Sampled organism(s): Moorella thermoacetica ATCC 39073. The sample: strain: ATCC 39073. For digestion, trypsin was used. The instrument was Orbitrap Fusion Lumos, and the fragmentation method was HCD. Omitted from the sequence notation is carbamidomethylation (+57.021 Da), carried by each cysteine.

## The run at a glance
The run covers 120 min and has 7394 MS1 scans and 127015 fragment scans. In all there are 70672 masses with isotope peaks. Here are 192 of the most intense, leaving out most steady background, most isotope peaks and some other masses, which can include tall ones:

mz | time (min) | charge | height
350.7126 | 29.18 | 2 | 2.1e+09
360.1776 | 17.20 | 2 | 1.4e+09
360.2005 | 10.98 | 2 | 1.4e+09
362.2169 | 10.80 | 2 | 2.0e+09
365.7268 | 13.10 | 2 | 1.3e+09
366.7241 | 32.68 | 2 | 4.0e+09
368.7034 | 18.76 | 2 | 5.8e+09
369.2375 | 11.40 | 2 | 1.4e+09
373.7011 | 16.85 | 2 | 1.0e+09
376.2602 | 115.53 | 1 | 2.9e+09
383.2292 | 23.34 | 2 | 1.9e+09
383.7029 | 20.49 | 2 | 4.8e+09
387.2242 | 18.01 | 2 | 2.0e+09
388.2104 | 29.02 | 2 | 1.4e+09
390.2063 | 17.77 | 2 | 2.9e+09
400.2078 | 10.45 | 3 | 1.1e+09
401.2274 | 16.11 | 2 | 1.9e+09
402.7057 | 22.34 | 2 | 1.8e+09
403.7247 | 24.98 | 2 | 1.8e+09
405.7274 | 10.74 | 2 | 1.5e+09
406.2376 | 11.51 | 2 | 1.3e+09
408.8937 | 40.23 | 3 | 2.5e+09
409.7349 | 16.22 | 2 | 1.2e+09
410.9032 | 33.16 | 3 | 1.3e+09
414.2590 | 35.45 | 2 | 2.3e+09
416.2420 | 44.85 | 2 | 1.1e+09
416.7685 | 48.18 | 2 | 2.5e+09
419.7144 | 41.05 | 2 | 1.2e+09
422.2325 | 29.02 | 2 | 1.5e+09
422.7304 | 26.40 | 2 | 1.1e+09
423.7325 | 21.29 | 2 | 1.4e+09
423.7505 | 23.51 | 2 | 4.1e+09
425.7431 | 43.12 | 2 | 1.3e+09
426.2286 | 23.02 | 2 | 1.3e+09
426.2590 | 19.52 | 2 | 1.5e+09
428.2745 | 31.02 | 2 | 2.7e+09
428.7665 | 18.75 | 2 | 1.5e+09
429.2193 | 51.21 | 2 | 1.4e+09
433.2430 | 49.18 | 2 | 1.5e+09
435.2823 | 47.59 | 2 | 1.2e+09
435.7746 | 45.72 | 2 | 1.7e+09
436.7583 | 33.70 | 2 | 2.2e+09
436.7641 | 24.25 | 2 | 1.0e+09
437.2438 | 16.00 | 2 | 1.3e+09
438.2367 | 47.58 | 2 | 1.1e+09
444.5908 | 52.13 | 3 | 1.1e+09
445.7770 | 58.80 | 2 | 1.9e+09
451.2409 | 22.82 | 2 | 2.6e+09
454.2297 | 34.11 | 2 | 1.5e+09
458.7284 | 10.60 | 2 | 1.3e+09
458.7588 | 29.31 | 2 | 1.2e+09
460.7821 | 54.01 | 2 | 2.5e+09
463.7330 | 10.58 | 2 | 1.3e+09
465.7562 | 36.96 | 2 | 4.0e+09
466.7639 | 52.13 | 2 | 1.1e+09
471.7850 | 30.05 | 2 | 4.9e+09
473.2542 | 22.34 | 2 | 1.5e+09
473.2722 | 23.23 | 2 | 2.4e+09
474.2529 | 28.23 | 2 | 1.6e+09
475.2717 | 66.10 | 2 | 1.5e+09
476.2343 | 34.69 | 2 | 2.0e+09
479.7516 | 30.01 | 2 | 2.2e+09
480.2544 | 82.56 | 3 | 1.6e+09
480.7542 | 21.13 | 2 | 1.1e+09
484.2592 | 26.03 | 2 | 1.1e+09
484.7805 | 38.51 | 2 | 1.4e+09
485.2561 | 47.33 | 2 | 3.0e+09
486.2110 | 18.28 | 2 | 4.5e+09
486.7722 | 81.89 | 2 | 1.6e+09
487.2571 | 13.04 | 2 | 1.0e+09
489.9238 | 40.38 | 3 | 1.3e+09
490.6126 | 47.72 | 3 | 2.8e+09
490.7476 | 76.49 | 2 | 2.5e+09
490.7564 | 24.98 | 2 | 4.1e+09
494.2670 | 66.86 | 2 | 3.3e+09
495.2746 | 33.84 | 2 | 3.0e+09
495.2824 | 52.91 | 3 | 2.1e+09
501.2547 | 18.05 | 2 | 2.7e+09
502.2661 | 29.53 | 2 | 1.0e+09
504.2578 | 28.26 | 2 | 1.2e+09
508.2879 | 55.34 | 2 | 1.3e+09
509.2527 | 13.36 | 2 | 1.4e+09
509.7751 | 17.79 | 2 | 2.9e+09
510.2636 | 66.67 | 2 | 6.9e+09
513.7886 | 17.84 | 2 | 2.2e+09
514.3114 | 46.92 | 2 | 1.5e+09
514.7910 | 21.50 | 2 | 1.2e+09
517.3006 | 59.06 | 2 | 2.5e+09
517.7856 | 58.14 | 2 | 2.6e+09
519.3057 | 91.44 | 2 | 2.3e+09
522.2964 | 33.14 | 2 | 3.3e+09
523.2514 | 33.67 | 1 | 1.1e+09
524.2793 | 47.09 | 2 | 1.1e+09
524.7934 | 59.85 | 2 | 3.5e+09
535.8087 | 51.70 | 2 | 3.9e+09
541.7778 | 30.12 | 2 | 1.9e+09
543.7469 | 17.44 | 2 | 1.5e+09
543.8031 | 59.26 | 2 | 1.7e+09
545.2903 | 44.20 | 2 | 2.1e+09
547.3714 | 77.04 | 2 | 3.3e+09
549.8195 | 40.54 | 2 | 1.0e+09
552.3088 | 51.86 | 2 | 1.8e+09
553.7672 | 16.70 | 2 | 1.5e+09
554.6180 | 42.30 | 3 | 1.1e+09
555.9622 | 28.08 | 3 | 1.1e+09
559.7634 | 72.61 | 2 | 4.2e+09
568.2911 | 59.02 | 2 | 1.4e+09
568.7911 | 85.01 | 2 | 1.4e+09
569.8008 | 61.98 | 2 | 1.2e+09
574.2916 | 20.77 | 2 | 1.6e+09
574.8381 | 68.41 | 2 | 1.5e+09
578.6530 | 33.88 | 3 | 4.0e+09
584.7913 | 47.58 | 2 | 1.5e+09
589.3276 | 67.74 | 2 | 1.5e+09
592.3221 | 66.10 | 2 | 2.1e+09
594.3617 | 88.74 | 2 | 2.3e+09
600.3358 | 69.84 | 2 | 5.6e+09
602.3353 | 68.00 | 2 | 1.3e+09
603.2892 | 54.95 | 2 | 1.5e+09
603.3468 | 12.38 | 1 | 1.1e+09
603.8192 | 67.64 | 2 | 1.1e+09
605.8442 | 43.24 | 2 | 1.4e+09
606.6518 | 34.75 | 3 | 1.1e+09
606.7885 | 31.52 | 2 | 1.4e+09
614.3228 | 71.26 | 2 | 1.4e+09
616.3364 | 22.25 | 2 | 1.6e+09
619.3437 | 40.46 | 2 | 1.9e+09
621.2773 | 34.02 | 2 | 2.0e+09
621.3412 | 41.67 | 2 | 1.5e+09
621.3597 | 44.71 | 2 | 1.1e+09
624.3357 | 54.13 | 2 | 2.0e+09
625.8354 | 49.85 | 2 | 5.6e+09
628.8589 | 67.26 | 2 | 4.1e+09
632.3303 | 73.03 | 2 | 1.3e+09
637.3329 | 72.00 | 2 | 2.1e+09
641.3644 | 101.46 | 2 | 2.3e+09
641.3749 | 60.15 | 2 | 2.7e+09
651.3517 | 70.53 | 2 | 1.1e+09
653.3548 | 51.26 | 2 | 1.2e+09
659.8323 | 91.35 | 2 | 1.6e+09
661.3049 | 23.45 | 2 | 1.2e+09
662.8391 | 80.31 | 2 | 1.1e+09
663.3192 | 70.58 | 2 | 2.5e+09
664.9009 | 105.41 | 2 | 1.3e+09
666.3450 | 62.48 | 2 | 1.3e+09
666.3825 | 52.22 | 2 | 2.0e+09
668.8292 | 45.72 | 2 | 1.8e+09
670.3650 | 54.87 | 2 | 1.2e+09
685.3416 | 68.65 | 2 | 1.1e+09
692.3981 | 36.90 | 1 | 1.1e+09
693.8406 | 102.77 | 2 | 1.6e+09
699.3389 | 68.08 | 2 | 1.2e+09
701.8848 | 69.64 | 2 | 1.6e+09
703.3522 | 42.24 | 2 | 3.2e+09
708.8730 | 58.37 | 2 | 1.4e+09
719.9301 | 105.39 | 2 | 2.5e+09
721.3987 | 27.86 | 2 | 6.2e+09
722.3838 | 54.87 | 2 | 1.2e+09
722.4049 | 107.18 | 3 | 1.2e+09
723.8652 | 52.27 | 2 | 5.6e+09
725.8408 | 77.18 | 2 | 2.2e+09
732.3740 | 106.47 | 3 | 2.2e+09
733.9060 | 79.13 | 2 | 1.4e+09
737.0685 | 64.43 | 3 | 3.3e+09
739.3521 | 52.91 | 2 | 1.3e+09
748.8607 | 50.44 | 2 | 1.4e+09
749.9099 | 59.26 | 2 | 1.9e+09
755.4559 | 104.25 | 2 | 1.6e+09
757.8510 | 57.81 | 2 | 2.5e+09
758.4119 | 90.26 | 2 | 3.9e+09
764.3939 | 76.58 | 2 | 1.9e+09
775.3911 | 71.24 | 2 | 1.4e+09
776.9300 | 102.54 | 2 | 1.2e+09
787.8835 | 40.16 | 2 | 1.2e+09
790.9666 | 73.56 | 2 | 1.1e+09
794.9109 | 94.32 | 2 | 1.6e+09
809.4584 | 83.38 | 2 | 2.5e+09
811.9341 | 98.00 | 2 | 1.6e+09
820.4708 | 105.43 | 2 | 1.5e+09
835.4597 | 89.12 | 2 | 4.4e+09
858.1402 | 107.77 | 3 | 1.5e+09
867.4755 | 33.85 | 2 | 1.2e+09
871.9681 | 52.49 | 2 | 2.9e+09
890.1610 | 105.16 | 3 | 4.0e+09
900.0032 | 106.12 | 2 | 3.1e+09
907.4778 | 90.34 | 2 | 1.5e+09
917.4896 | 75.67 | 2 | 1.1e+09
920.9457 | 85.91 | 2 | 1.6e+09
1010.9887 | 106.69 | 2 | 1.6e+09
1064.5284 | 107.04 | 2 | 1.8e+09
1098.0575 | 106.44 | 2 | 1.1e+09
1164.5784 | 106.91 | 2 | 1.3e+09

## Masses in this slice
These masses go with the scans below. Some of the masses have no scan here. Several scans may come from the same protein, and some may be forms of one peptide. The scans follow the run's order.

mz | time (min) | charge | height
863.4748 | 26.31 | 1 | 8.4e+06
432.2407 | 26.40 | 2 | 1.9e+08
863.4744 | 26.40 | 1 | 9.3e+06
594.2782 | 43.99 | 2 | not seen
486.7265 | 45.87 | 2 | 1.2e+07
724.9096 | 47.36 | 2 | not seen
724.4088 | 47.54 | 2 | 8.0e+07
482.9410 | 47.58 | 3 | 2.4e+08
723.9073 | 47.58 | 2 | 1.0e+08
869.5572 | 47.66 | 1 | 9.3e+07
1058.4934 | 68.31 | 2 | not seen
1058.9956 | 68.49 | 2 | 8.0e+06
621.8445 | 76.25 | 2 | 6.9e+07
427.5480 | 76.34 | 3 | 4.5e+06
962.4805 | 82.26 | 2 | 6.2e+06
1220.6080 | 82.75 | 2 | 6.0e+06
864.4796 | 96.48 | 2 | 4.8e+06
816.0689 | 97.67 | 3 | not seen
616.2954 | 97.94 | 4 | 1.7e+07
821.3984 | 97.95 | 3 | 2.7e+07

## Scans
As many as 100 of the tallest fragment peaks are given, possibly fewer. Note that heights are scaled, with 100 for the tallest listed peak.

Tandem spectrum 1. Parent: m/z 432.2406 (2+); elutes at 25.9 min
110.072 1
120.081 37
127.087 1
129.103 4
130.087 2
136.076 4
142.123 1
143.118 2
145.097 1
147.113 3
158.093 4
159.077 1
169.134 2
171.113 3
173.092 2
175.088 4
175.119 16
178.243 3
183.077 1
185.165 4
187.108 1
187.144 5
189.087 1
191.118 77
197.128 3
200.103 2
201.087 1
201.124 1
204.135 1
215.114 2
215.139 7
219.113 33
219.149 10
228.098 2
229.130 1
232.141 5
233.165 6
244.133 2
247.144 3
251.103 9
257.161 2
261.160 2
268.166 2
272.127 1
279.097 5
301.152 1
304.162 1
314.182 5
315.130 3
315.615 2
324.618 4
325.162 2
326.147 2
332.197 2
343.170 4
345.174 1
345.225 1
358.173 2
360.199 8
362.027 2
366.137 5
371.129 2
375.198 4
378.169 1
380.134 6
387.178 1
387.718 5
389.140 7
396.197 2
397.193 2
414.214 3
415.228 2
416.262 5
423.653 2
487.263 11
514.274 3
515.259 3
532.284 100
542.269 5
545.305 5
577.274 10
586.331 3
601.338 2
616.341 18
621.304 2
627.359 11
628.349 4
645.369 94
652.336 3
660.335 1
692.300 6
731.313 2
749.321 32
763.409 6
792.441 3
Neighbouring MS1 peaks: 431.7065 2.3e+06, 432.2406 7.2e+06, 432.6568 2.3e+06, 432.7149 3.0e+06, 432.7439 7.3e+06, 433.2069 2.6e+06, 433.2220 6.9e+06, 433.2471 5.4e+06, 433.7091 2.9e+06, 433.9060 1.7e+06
What it could be:
#1 AFLTAQGR (confident)
Fragment assignments:
m/z 175.119: y1
m/z 232.141: y2
m/z 360.199: y3
m/z 532.284: y5
m/z 645.369: y6
m/z 792.441: y7
m/z 219.113: b2
m/z 332.197: b3
m/z 158.093: y1-NH3
m/z 215.114: y2-NH3
m/z 343.170: y3-NH3
m/z 414.214: y4-NH3
m/z 514.274: y5-H2O
m/z 515.259: y5-NH3
m/z 627.359: y6-H2O
m/z 387.718: y7-H2O^2+
m/z 191.118: a2
m/z 145.097: TA-CO internal
m/z 173.092: TA internal
m/z 187.144: LT-CO internal
m/z 197.128: LT-H2O internal
m/z 200.103: AQ internal
m/z 215.139: LT internal
m/z 233.165: FL-CO internal
m/z 261.160: FL internal
m/z 301.152: TAQ internal
m/z 358.173: TAQG internal
m/z 120.081: imm(F)
Probable co-eluting peptide: VFAEAVAR/2 at m/z 431.74, with b2 247.144, y3 345.225, y4 416.262, y5 545.305, y6 616.341, y7 763.409

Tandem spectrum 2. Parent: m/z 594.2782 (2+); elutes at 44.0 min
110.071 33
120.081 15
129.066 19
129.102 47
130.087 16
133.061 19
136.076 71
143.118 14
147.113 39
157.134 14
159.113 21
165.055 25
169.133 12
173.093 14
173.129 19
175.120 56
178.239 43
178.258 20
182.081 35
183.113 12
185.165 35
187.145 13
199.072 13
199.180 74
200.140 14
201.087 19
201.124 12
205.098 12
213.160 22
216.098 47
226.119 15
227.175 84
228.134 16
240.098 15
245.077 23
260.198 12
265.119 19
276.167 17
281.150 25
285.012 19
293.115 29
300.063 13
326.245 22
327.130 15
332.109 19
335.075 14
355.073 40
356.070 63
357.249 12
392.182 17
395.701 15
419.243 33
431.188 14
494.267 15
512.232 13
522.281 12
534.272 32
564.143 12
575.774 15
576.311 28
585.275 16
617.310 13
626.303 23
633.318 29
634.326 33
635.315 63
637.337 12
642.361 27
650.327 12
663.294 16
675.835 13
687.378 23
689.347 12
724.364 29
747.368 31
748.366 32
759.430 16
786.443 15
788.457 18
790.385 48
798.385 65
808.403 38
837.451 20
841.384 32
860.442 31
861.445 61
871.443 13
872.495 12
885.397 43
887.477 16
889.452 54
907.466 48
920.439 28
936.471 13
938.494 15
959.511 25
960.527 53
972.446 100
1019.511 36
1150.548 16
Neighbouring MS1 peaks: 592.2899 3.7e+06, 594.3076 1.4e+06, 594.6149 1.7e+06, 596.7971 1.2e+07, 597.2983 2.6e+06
What it could be:
#1 TNSSYTDLMR (fairly confident)
Fragment assignments:
m/z 175.120: y1
m/z 419.243: y3
m/z 534.272: y4
m/z 635.315: y5
m/z 798.385: y6
m/z 885.397: y7
m/z 972.446: y8
m/z 216.098: b2
m/z 617.310: y5-H2O
m/z 199.072: b2-NH3
m/z 585.275: p-H2O^2+
m/z 136.076: imm(Y)

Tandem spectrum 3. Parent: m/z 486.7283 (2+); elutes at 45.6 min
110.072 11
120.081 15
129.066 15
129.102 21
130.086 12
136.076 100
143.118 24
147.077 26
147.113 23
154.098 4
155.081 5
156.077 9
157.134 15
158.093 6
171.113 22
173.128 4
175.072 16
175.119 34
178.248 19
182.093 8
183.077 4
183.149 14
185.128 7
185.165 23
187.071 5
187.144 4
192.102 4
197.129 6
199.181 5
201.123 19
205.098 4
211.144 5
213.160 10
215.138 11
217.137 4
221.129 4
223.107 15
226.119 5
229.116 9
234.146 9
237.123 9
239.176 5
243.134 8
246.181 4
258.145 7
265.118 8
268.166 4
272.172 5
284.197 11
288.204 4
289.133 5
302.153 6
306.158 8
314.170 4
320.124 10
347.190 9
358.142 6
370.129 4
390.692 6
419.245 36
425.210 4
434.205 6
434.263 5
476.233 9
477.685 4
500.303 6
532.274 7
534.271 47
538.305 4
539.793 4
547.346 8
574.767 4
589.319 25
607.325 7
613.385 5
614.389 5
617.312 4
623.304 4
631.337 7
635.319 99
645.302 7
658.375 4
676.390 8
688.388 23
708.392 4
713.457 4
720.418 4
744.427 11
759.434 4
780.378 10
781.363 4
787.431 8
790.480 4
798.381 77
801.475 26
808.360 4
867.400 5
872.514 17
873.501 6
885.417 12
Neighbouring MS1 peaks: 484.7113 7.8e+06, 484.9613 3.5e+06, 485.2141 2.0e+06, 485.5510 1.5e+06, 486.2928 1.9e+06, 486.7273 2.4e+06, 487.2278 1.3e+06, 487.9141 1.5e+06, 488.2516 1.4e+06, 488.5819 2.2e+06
Against scan 2, this peptide measures about 215.10 Da lighter. The peaks in common include that scan's y1, y3, y4, y5, y6 and y7.
What it could be:
#1 SSYTDLMR (confident)
Fragment assignments:
m/z 175.119: y1
m/z 306.158: y2
m/z 419.245: y3
m/z 534.271: y4
m/z 635.319: y5
m/z 798.381: y6
m/z 885.417: y7
m/z 175.072: b2
m/z 158.093: y1-NH3
m/z 289.133: y2-NH3
m/z 617.312: y5-H2O
m/z 780.378: y6-H2O
m/z 781.363: y6-NH3
m/z 390.692: y6-H2O^2+
m/z 867.400: y7-H2O
m/z 434.205: y7-H2O^2+
m/z 320.124: b3-H2O
m/z 147.077: a2
m/z 237.123: YT-CO internal
m/z 265.118: YT internal
m/z 136.076: imm(Y)

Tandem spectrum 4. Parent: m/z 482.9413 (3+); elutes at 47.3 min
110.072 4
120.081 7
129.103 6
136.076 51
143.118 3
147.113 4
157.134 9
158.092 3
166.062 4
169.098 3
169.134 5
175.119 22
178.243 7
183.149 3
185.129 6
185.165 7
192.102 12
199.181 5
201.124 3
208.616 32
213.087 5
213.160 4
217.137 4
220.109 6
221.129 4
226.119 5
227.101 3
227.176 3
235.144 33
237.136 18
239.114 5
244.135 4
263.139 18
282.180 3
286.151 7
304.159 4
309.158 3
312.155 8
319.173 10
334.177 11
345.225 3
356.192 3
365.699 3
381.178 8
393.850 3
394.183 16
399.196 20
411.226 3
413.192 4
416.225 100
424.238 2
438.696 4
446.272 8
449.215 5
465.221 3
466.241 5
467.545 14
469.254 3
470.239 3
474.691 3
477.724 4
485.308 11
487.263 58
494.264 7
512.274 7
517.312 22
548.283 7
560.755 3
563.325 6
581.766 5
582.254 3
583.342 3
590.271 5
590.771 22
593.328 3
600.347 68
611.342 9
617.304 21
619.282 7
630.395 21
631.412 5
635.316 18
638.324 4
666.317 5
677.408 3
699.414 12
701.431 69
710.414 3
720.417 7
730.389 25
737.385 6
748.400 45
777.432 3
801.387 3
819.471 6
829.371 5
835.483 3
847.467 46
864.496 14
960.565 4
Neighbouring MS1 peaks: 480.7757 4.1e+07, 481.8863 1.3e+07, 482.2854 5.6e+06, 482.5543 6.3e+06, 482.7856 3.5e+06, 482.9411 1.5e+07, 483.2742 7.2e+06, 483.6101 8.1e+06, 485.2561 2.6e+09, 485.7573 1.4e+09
What it could be:
#1 VHPDVSLVIAPGSR (confident)
Fragment assignments:
m/z 175.119: y1
m/z 319.173: y3
m/z 416.225: y4
m/z 208.616: y4^2+
m/z 487.263: y5
m/z 244.135: y5^2+
m/z 600.347: y6
m/z 699.414: y7
m/z 237.136: b2
m/z 449.215: b4
m/z 548.283: b5
m/z 635.316: b6
m/z 748.400: b7
m/z 847.467: b8
m/z 424.238: b8^2+
m/z 158.092: y1-NH3
m/z 399.196: y4-NH3
m/z 469.254: y5-H2O
m/z 470.239: y5-NH3
m/z 617.304: b6-H2O
m/z 309.158: b6-H2O^2+
m/z 730.389: b7-H2O
m/z 365.699: b7-H2O^2+
m/z 819.471: a8
m/z 157.134: IA-CO internal
m/z 169.098: AP internal
m/z 185.129: IA internal
m/z 185.165: LV-CO internal
m/z 201.124: SL internal
m/z 213.087: PD internal
m/z 213.160: LV internal
m/z 226.119: APG internal
m/z 282.180: IAP internal
m/z 312.155: PDV internal
m/z 512.274: PDVSL internal
m/z 611.342: PDVSLV internal
m/z 110.072: imm(H)
Probable co-eluting peptide: VYALATGLR/2 at m/z 482.29, with b2 263.139, b3 334.177, y3 345.225, y4 446.272, y5 517.312, y6 630.395, y7 701.431, y8 864.496

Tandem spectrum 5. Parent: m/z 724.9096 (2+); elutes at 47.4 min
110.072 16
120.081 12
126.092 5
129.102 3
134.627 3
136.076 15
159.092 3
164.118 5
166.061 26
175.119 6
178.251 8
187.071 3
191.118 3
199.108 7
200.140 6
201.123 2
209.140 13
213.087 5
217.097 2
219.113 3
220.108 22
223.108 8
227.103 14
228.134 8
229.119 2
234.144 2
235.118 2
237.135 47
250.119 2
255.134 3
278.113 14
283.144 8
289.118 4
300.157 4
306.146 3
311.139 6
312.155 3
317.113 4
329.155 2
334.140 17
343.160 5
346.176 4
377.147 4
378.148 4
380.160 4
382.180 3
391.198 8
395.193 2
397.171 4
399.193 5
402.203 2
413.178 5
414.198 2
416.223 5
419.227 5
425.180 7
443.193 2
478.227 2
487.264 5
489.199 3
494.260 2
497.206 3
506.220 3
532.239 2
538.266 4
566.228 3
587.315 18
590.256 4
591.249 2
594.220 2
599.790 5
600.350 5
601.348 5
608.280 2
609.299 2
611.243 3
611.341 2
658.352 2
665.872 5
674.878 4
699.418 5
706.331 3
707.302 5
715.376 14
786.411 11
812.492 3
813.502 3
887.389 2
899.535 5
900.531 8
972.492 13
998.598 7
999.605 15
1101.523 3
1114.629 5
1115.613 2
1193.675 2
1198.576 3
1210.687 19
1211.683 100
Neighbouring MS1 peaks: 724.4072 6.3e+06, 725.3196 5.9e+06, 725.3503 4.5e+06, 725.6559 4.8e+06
What it could be:
#1 VHPDVSLVIAPGSR selected as M+2 (confident)
Fragment assignments:
m/z 175.119: y1
m/z 416.223: y4
m/z 487.264: y5
m/z 600.350: y6
m/z 699.418: y7
m/z 812.492: y8
m/z 899.535: y9
m/z 998.598: y10
m/z 1210.687: y12
m/z 237.135: b2
m/z 399.193: y4-NH3
m/z 1193.675: y12-NH3
m/z 665.872: y13-NH3^2+
m/z 209.140: a2
m/z 312.155: PDV internal
m/z 611.341: PDVSLV internal
m/z 110.072: imm(H)
m/z 601.348: y6 isotope
m/z 813.502: y8 isotope
m/z 900.531: y9 isotope
m/z 999.605: y10 isotope
m/z 1211.683: y12 isotope

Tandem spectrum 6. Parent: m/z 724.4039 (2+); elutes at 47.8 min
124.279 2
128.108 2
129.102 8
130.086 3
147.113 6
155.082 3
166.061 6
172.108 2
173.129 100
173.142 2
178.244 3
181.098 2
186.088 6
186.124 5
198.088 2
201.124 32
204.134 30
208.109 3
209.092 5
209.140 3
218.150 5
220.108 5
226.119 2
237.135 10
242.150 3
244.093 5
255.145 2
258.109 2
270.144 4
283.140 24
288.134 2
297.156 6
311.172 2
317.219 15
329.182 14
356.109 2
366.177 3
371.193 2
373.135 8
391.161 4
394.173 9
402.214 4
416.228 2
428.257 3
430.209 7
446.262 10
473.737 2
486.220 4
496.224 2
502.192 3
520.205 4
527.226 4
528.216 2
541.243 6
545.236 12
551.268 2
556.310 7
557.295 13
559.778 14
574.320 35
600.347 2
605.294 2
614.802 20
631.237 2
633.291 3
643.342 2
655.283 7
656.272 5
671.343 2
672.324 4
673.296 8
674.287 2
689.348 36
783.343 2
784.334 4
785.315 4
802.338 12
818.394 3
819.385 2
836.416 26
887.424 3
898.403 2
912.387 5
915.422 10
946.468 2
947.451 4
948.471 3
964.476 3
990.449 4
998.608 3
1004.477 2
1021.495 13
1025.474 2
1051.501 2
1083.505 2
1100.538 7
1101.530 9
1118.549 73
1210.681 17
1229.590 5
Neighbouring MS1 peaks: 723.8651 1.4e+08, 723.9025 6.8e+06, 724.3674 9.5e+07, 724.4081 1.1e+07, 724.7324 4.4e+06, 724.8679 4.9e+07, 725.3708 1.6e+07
What it could be: not identified

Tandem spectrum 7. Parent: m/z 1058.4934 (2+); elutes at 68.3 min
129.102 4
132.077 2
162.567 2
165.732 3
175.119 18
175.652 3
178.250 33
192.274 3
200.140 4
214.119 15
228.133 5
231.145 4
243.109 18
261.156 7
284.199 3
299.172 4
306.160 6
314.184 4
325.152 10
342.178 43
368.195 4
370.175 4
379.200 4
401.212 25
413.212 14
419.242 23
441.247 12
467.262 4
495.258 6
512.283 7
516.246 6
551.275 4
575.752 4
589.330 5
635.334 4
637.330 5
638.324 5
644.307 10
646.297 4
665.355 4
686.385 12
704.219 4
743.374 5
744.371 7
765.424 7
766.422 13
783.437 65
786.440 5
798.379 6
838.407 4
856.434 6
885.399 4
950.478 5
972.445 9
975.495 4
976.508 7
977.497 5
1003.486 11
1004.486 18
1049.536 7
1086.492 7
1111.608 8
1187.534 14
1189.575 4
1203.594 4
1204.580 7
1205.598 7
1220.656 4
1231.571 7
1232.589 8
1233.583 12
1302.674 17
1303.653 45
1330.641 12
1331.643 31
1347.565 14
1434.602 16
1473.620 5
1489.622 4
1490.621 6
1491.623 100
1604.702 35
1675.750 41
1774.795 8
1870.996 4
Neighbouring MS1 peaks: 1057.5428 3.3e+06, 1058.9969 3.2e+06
Compared with scan 2, this peptide measures about 928.43 Da heavier. Recurring here: that scan's y1, y3, y6 and y8.
What it could be:
#1 VNQVAIGSCTNSSYTDLMR (confident)
Fragment assignments:
m/z 175.119: y1
m/z 306.160: y2
m/z 419.242: y3
m/z 798.379: y6
m/z 972.445: y8
m/z 1086.492: y9
m/z 1187.534: y10
m/z 1347.565: y11
m/z 1434.602: y12
m/z 1491.623: y13
m/z 1604.702: y14
m/z 1675.750: y15
m/z 1774.795: y16
m/z 214.119: b2
m/z 342.178: b3
m/z 441.247: b4
m/z 512.283: b5
m/z 1231.571: b12
m/z 1473.620: y13-H2O
m/z 325.152: b3-NH3
m/z 495.258: b5-NH3
m/z 665.355: b7-NH3
m/z 314.184: a3
m/z 200.140: QV-CO internal
m/z 228.133: QV internal
m/z 243.109: NQ internal
m/z 284.199: VAI internal
m/z 299.172: QVA internal
m/z 413.212: NQVA internal

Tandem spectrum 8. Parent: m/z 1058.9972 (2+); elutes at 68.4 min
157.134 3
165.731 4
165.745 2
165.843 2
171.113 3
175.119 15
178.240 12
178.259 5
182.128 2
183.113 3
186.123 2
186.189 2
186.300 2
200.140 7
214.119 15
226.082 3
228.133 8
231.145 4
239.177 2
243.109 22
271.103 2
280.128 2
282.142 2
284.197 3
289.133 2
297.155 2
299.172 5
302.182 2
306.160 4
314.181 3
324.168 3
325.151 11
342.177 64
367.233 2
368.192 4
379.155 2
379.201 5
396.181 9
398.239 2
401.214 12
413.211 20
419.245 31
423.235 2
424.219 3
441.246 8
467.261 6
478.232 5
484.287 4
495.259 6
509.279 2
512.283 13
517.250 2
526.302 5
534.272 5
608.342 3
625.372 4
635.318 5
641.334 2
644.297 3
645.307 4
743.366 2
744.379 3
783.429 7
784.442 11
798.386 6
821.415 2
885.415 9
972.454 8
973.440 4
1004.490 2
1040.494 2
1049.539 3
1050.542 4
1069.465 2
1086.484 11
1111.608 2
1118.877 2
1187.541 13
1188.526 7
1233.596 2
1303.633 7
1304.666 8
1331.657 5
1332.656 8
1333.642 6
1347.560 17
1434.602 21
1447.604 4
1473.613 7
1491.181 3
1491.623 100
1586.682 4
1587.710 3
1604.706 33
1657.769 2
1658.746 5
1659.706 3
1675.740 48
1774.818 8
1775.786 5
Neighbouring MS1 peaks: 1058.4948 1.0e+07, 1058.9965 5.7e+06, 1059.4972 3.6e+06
What it could be:
#1 VNQVAIGSCTNSSYTDLMR selected as M+1 (confident)
Fragment assignments:
m/z 175.119: y1
m/z 306.160: y2
m/z 419.245: y3
m/z 534.272: y4
m/z 635.318: y5
m/z 798.386: y6
m/z 885.415: y7
m/z 972.454: y8
m/z 1086.484: y9
m/z 1187.541: y10
m/z 1347.560: y11
m/z 1434.602: y12
m/z 1491.623: y13
m/z 1604.706: y14
m/z 1675.740: y15
m/z 1774.818: y16
m/z 214.119: b2
m/z 342.177: b3
m/z 441.246: b4
m/z 512.283: b5
m/z 625.372: b6
m/z 289.133: y2-NH3
m/z 517.250: y4-NH3
m/z 1069.465: y9-NH3
m/z 1473.613: y13-H2O
m/z 1586.682: y14-H2O
m/z 324.168: b3-H2O
m/z 325.151: b3-NH3
m/z 423.235: b4-H2O
m/z 424.219: b4-NH3
m/z 495.259: b5-NH3
m/z 608.342: b6-NH3
m/z 186.123: a2
m/z 314.181: a3
m/z 484.287: a5
m/z 171.113: VA internal
m/z 200.140: QV-CO internal
m/z 228.133: QV internal
m/z 243.109: NQ internal
m/z 284.197: VAI internal
m/z 299.172: QVA internal

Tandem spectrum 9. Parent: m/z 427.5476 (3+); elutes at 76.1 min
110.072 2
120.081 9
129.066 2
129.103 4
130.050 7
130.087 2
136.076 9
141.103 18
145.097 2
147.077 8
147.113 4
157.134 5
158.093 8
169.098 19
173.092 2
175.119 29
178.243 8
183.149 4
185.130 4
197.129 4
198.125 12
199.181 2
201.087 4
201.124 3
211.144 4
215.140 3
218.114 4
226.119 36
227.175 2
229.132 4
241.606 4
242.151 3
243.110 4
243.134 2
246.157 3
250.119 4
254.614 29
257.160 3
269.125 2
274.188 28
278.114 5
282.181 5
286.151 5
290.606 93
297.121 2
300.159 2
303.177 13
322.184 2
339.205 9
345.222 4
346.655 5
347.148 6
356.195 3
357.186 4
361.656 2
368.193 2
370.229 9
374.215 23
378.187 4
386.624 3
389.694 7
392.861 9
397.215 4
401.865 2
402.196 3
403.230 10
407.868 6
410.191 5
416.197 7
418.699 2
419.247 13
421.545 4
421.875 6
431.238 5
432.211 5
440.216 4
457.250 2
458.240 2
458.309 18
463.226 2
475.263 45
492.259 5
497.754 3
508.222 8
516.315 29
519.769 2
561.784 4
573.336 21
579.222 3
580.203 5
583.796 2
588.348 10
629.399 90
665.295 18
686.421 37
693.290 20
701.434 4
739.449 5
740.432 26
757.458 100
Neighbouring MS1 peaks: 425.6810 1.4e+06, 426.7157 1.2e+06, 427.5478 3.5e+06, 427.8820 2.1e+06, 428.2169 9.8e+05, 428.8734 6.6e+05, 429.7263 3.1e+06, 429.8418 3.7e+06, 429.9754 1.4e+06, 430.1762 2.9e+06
What it could be:
#1 NGALADLITAGAR, carrying a calcium ion in place of two protons (+37.947 Da) at an undetermined site (fairly confident)
Fragment assignments:
m/z 175.119: y1
m/z 246.157: y2
m/z 303.177: y3
m/z 374.215: y4
m/z 475.263: y5
m/z 588.348: y6
m/z 701.434: y7
m/z 463.226: y9^2+
m/z 519.769: y10^2+
m/z 583.796: y12^2+
m/z 243.110: b3
m/z 356.195: b4
m/z 580.203: b6
m/z 693.290: b7
m/z 158.093: y1-NH3
m/z 229.132: y2-NH3
m/z 286.151: y3-NH3
m/z 357.186: y4-NH3
m/z 457.250: y5-H2O
m/z 458.240: y5-NH3
m/z 418.699: y8-H2O^2+
m/z 665.295: a7
m/z 421.545: p-H2O^3+
m/z 421.875: p-NH3^3+

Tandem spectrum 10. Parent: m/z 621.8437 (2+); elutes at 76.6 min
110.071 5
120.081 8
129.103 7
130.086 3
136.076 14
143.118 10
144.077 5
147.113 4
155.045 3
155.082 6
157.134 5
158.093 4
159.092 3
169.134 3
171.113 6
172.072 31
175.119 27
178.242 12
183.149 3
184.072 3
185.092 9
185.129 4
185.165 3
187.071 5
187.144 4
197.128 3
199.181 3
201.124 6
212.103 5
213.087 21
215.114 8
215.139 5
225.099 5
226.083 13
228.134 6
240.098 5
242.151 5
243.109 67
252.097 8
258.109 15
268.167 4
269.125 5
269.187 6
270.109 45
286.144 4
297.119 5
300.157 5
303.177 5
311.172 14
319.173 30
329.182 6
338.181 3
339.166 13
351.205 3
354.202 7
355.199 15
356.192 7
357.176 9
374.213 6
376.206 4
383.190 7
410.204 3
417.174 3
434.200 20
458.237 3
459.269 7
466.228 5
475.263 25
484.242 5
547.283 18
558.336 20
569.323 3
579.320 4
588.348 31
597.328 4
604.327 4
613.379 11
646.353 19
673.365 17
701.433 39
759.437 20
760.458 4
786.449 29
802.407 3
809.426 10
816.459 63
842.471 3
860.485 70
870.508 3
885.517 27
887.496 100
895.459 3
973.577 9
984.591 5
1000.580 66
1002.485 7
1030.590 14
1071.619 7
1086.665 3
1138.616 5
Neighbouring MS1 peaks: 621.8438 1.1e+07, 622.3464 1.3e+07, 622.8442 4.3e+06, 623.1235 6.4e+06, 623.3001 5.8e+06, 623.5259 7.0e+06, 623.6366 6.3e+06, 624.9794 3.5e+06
Compared with scan 9, this peptide measures about 37.95 Da lighter. The peaks in common include scan 9's b3, b4, y1, y3, y4, y5, y6 and y7.
What it could be:
#1 NGALADLITAGAR (confident)
Fragment assignments:
m/z 175.119: y1
m/z 303.177: y3
m/z 374.213: y4
m/z 475.263: y5
m/z 588.348: y6
m/z 701.433: y7
m/z 816.459: y8
m/z 887.496: y9
m/z 1000.580: y10
m/z 1071.619: y11
m/z 172.072: b2
m/z 243.109: b3
m/z 356.192: b4
m/z 158.093: y1-NH3
m/z 458.237: y5-NH3
m/z 155.045: b2-NH3
m/z 225.099: b3-H2O
m/z 226.083: b3-NH3
m/z 338.181: b4-H2O
m/z 339.166: b4-NH3
m/z 410.204: b5-NH3
m/z 144.077: a2
m/z 215.114: a3
m/z 157.134: AL-CO internal
m/z 185.129: AL internal
m/z 187.071: AD internal
m/z 187.144: IT-CO internal
m/z 197.128: IT-H2O internal
m/z 215.139: IT internal
m/z 242.151: GAL internal
m/z 300.157: LAD internal

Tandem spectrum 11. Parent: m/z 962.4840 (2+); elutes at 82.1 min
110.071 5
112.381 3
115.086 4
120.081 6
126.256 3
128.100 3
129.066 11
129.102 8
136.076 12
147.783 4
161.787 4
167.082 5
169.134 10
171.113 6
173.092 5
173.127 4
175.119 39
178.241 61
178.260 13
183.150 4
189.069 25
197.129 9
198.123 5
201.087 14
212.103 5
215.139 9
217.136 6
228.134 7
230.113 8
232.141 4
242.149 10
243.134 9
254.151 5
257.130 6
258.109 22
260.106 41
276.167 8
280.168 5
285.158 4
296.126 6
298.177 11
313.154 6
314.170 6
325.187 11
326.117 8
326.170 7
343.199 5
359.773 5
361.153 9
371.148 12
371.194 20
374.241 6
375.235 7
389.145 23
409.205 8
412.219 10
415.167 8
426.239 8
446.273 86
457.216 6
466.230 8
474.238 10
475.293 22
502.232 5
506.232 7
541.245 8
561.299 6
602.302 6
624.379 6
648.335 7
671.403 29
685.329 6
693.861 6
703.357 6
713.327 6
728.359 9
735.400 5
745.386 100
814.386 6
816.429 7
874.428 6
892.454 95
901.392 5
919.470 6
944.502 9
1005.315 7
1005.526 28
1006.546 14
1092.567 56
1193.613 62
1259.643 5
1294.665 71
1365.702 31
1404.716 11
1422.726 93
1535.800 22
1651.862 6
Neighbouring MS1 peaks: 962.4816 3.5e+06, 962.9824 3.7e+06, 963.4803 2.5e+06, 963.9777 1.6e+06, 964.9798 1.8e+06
What it could be:
#1 MGAELGATTSIFPSDAVTR (confident)
Fragment assignments:
m/z 175.119: y1
m/z 276.167: y2
m/z 375.235: y3
m/z 446.273: y4
m/z 561.299: y5
m/z 648.335: y6
m/z 745.386: y7
m/z 892.454: y8
m/z 1005.526: y9
m/z 1092.567: y10
m/z 1193.613: y11
m/z 1294.665: y12
m/z 1365.702: y13
m/z 1422.726: y14
m/z 1535.800: y15
m/z 189.069: b2
m/z 260.106: b3
m/z 389.145: b4
m/z 502.232: b5
m/z 728.359: y7-NH3
m/z 1404.716: y14-H2O
m/z 703.357: y14-NH3^2+
m/z 541.245: b6-H2O
m/z 713.327: b8-H2O
m/z 814.386: b9-H2O
m/z 361.153: a4
m/z 474.238: a5
m/z 129.066: GA internal
m/z 171.113: LG internal
m/z 173.092: AT internal
m/z 201.087: AE internal
m/z 212.103: GAT-H2O internal
m/z 215.139: EL-CO internal
m/z 230.113: GAT internal
m/z 242.149: LGA internal
m/z 243.134: EL internal
m/z 258.109: GAE internal
m/z 314.170: AEL internal
m/z 343.199: LGAT internal
m/z 371.194: GAEL internal
m/z 120.081: imm(F)

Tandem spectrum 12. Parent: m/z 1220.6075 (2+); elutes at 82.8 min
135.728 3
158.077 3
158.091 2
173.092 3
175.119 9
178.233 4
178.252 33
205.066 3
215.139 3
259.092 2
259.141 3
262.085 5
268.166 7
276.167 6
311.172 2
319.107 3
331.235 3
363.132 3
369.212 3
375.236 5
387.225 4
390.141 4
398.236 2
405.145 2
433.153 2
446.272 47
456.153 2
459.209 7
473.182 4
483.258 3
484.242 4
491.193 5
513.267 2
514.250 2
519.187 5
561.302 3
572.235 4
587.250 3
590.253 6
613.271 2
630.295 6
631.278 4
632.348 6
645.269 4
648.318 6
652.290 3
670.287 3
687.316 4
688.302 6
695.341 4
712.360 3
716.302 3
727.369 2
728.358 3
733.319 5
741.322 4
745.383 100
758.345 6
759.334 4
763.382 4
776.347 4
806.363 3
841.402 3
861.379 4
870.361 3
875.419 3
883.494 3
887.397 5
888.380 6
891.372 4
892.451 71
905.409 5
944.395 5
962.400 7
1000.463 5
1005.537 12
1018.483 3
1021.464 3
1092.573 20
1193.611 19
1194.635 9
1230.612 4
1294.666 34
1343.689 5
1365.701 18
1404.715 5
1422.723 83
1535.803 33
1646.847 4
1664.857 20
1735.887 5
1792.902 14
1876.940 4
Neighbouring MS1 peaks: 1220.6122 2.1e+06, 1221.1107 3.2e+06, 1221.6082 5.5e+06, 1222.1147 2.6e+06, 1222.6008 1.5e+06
Compared with scan 11, the neutral mass is about 516.25 Da heavier. The peaks in common include that scan's y8, y9, y10, y11, y12, y13, y14 and y15. Shifted by that mass: scan 11's b4 to 905.409 (b9 here), b5 to 1018.483 (b10 here).
What it could be:
#1 ATITNM(+15.99)GAELGATTSIFPSDAVTR (confident)
Fragment assignments:
m/z 175.119: y1
m/z 276.167: y2
m/z 375.236: y3
m/z 446.272: y4
m/z 561.302: y5
m/z 745.383: y7
m/z 892.451: y8
m/z 1005.537: y9
m/z 1092.573: y10
m/z 1193.611: y11
m/z 1294.666: y12
m/z 1365.701: y13
m/z 1422.723: y14
m/z 1535.803: y15
m/z 1664.857: y16
m/z 1735.887: y17
m/z 173.092: b2
m/z 387.225: b4
m/z 905.409: b9
m/z 1018.483: b10
m/z 158.091: y1-NH3
m/z 259.141: y2-NH3
m/z 727.369: y7-H2O
m/z 728.358: y7-NH3
m/z 875.419: y8-NH3
m/z 1404.715: y14-H2O
m/z 1646.847: y16-H2O
m/z 268.166: b3-H2O
m/z 369.212: b4-H2O
m/z 483.258: b5-H2O
m/z 484.242: b5-NH3
m/z 630.295: b6-H2O
m/z 631.278: b6-NH3
m/z 687.316: b7-H2O
m/z 688.302: b7-NH3
m/z 712.360: b8-CH4SO
m/z 758.345: b8-H2O
m/z 759.334: b8-NH3
m/z 841.402: b9-CH4SO
m/z 887.397: b9-H2O
m/z 888.380: b9-NH3
m/z 205.066: M(+15.99)G internal
m/z 215.139: TI internal
m/z 262.085: NM(+15.99) internal
m/z 319.107: NM(+15.99)G internal
m/z 363.132: TNM(+15.99) internal
m/z 405.145: M(+15.99)GAE internal

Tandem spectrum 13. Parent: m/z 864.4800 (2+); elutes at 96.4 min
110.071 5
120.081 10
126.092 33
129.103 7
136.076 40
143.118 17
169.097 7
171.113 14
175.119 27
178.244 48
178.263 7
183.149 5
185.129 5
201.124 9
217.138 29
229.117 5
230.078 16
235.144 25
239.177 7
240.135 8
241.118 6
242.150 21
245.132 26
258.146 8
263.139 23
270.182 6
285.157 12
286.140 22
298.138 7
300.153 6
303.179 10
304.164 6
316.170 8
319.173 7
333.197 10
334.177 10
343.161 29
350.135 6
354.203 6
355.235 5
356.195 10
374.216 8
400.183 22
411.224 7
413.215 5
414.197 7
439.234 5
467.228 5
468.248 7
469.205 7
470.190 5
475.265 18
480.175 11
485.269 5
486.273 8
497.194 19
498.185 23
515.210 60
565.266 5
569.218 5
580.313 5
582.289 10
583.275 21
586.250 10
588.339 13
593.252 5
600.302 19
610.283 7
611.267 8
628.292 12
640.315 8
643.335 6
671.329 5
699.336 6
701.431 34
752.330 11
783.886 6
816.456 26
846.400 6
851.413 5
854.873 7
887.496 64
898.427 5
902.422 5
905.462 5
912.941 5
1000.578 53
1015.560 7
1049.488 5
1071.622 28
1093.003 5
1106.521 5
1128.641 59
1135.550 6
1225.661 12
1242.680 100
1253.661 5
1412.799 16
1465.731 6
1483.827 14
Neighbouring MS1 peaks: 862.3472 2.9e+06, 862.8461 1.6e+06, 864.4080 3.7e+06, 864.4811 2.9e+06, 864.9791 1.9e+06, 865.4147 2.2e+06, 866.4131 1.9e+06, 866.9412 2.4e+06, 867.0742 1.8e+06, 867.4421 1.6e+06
Compared with scan 10, this peptide measures about 485.27 Da heavier. Recurring here: scan 10's y4, y5, y6, y7, y8, y9, y10 and y11.
What it could be:
#1 MLAK(+42.01)NGALADLITAGAR (fairly confident)
Fragment assignments:
m/z 175.119: y1
m/z 303.179: y3
m/z 374.216: y4
m/z 475.265: y5
m/z 588.339: y6
m/z 701.431: y7
m/z 816.456: y8
m/z 887.496: y9
m/z 1000.578: y10
m/z 1071.622: y11
m/z 1128.641: y12
m/z 1242.680: y13
m/z 1412.799: y14
m/z 1483.827: y15
m/z 245.132: b2
m/z 316.170: b3
m/z 486.273: b4
m/z 1225.661: y13-NH3
m/z 640.315: b6-NH3
m/z 217.138: a2
m/z 242.150: GAL internal
m/z 355.235: LAK(+42.01) internal
m/z 356.195: AK(+42.01)N internal
m/z 413.215: AK(+42.01)NG internal
m/z 126.092: imm(K(ac)-NH3)
m/z 143.118: imm(K(ac))

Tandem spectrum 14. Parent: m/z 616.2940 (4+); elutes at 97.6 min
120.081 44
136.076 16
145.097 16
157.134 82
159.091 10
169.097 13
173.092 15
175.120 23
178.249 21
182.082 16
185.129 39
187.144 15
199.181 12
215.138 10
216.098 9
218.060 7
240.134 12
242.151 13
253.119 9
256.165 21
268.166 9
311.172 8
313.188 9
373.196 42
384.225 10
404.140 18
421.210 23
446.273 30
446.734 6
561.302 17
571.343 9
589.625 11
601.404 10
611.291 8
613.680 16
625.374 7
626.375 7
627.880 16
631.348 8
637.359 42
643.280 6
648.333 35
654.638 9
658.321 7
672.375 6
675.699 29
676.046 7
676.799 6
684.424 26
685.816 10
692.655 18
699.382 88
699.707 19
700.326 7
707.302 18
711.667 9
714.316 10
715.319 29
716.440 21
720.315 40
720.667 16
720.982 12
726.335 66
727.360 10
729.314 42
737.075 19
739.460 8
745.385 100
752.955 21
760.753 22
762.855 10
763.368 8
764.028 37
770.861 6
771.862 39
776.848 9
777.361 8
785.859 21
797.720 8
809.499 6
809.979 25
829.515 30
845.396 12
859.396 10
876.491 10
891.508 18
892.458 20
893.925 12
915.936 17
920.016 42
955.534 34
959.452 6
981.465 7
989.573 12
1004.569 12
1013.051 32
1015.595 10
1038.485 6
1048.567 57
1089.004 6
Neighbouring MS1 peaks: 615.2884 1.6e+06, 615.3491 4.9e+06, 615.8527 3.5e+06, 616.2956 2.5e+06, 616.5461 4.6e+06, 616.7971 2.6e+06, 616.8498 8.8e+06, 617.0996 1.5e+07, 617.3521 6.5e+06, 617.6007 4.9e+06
What it could be:
#1 ATITNMGAELGATTSIFPSDAVTR with a calcium ion in place of two protons (+37.947 Da) (unlocalised) (tentative)
Fragment assignments:
m/z 175.120: y1
m/z 446.273: y4
m/z 561.302: y5
m/z 648.333: y6
m/z 745.385: y7
m/z 373.196: y7^2+
m/z 892.458: y8
m/z 446.734: y8^2+
m/z 915.936: y18^2+
m/z 981.465: y19^2+
m/z 1038.485: y20^2+
m/z 1089.004: y21^2+
m/z 173.092: b2
m/z 268.166: b3-H2O
m/z 145.097: a2
m/z 242.151: LGA internal
m/z 120.081: imm(F)

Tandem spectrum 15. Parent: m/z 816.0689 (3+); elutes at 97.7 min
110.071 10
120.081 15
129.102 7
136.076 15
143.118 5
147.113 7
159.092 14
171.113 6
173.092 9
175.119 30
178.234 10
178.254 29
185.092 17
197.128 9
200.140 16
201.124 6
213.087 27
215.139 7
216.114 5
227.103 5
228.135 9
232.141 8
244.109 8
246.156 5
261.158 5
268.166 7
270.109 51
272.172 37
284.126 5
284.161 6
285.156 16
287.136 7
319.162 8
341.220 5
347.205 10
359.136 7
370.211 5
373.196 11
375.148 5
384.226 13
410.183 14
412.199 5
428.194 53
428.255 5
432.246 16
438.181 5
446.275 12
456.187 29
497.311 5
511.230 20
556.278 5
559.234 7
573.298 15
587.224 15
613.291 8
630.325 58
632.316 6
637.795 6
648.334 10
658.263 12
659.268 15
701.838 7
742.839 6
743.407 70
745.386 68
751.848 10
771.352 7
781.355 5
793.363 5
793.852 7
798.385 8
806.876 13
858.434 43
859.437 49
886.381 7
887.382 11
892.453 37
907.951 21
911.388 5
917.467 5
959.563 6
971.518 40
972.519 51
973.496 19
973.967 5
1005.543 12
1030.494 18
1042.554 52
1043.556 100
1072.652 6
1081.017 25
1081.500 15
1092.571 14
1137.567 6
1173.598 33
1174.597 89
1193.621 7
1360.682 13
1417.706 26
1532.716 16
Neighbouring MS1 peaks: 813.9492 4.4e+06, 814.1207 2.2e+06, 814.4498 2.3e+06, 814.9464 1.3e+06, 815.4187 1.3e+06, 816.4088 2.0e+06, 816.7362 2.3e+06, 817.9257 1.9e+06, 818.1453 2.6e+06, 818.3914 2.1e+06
Against scan 12, this peptide measures about 5.98 Da heavier. The peaks in common include scan 12's b2, y1, y4, y7, y8, y9, y10 and y11. Moved by the same mass: that scan's b9 to 911.388.
What it could be:
#1 ATITNMGAELGATTSIFPSDAVTR, carrying a sodium ion in place of a proton (+21.982 Da) at an undetermined site (fairly confident)
Fragment assignments:
m/z 175.119: y1
m/z 446.275: y4
m/z 648.334: y6
m/z 745.386: y7
m/z 373.196: y7^2+
m/z 892.453: y8
m/z 1005.543: y9
m/z 1092.571: y10
m/z 1193.621: y11
m/z 907.951: y18^2+
m/z 1030.494: y20^2+
m/z 1081.017: y21^2+
m/z 1137.567: y22^2+
m/z 173.092: b2
m/z 911.388: b9
m/z 1081.500: b11
m/z 630.325: y6-H2O
m/z 268.166: b3-H2O
m/z 120.081: imm(F)

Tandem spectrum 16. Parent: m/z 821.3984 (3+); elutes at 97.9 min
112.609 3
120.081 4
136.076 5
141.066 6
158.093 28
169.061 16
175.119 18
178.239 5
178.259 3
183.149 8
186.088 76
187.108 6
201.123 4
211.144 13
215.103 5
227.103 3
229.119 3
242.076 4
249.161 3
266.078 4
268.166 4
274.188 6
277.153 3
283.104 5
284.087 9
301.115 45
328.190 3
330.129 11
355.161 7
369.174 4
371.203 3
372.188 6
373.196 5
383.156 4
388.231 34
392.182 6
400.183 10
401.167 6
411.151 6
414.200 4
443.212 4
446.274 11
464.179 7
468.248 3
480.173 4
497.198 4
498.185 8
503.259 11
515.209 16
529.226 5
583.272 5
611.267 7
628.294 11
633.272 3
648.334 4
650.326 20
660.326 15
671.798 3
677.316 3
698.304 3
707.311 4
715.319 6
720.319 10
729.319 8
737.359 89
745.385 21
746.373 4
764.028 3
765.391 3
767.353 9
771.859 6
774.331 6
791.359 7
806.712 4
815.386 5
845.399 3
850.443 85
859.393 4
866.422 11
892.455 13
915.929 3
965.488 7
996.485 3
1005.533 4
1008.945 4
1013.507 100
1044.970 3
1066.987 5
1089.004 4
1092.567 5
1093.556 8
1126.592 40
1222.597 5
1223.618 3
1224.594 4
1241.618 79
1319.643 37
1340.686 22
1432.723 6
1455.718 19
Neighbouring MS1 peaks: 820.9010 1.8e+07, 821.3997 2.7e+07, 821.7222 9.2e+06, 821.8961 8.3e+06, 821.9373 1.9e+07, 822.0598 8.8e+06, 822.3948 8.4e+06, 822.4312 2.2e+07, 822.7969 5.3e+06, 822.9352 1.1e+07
What it could be:
#1 ATITNMGAELGATTSIFPSDAVTR with a potassium ion in place of a proton (+37.956 Da) (unlocalised) (tentative)
Fragment assignments:
m/z 175.119: y1
m/z 446.274: y4
m/z 648.334: y6
m/z 745.385: y7
m/z 373.196: y7^2+
m/z 892.455: y8
m/z 1005.533: y9
m/z 1092.567: y10
m/z 915.929: y18^2+
m/z 1089.004: y21^2+
m/z 764.028: y22^3+
m/z 158.093: y1-NH3
m/z 268.166: b3-H2O
m/z 815.386: p-H2O^3+
m/z 120.081: imm(F)

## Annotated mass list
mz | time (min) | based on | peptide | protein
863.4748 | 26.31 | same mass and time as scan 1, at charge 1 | AFLTAQGR | Aconitase (Q2RHA7)
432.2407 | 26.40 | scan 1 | AFLTAQGR | Aconitase (Q2RHA7)
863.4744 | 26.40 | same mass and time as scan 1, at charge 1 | AFLTAQGR | Aconitase (Q2RHA7)
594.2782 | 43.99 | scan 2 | TNSSYTDLMR | Aconitase (Q2RHA7)
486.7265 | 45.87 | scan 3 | SSYTDLMR | Aconitase (Q2RHA7)
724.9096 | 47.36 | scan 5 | VHPDVSLVIAPGSR selected as M+2 | Aconitase (Q2RHA7)
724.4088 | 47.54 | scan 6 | unknown | -
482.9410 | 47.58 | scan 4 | VHPDVSLVIAPGSR | Aconitase (Q2RHA7)
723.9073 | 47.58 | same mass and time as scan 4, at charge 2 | VHPDVSLVIAPGSR | Aconitase (Q2RHA7)
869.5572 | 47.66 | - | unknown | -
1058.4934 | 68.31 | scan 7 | VNQVAIGSCTNSSYTDLMR | Aconitase (Q2RHA7)
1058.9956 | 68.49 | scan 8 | VNQVAIGSCTNSSYTDLMR selected as M+1 | Aconitase (Q2RHA7)
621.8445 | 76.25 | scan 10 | NGALADLITAGAR | Aconitase (Q2RHA7)
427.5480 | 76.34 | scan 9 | NGALADLITAGAR, carrying a calcium ion in place of two protons (+37.947 Da) at an undetermined site | Aconitase (Q2RHA7)
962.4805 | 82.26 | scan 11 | MGAELGATTSIFPSDAVTR | Aconitase (Q2RHA7)
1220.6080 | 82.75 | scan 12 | ATITNM(+15.99)GAELGATTSIFPSDAVTR | Aconitase (Q2RHA7)
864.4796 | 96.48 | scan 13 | MLAK(+42.01)NGALADLITAGAR | Aconitase (Q2RHA7)
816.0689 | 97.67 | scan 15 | ATITNMGAELGATTSIFPSDAVTR with a sodium ion in place of a proton (+21.982 Da); the site is not settled | Aconitase (Q2RHA7)
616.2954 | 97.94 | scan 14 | ATITNMGAELGATTSIFPSDAVTR and a calcium ion in place of two protons (+37.947 Da), position not fixed by the fragments (only a guess) | Aconitase (Q2RHA7), if the peptide is right
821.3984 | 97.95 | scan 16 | ATITNMGAELGATTSIFPSDAVTR + a potassium ion in place of a proton (+37.956 Da) (site open) (only a guess) | Aconitase (Q2RHA7), if the peptide is right

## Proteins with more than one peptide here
- Scans 1, 2, 3, 4, 5, 7, 8, 9, 10, 11, 12, 13 and 15: 9 peptides of Aconitase (Moth_1882, Q2RHA7). These scans cover residues 208-239, 289-307, 317-330 and 335-351 of its 641 residues. Scans 14 and 16 may belong here too.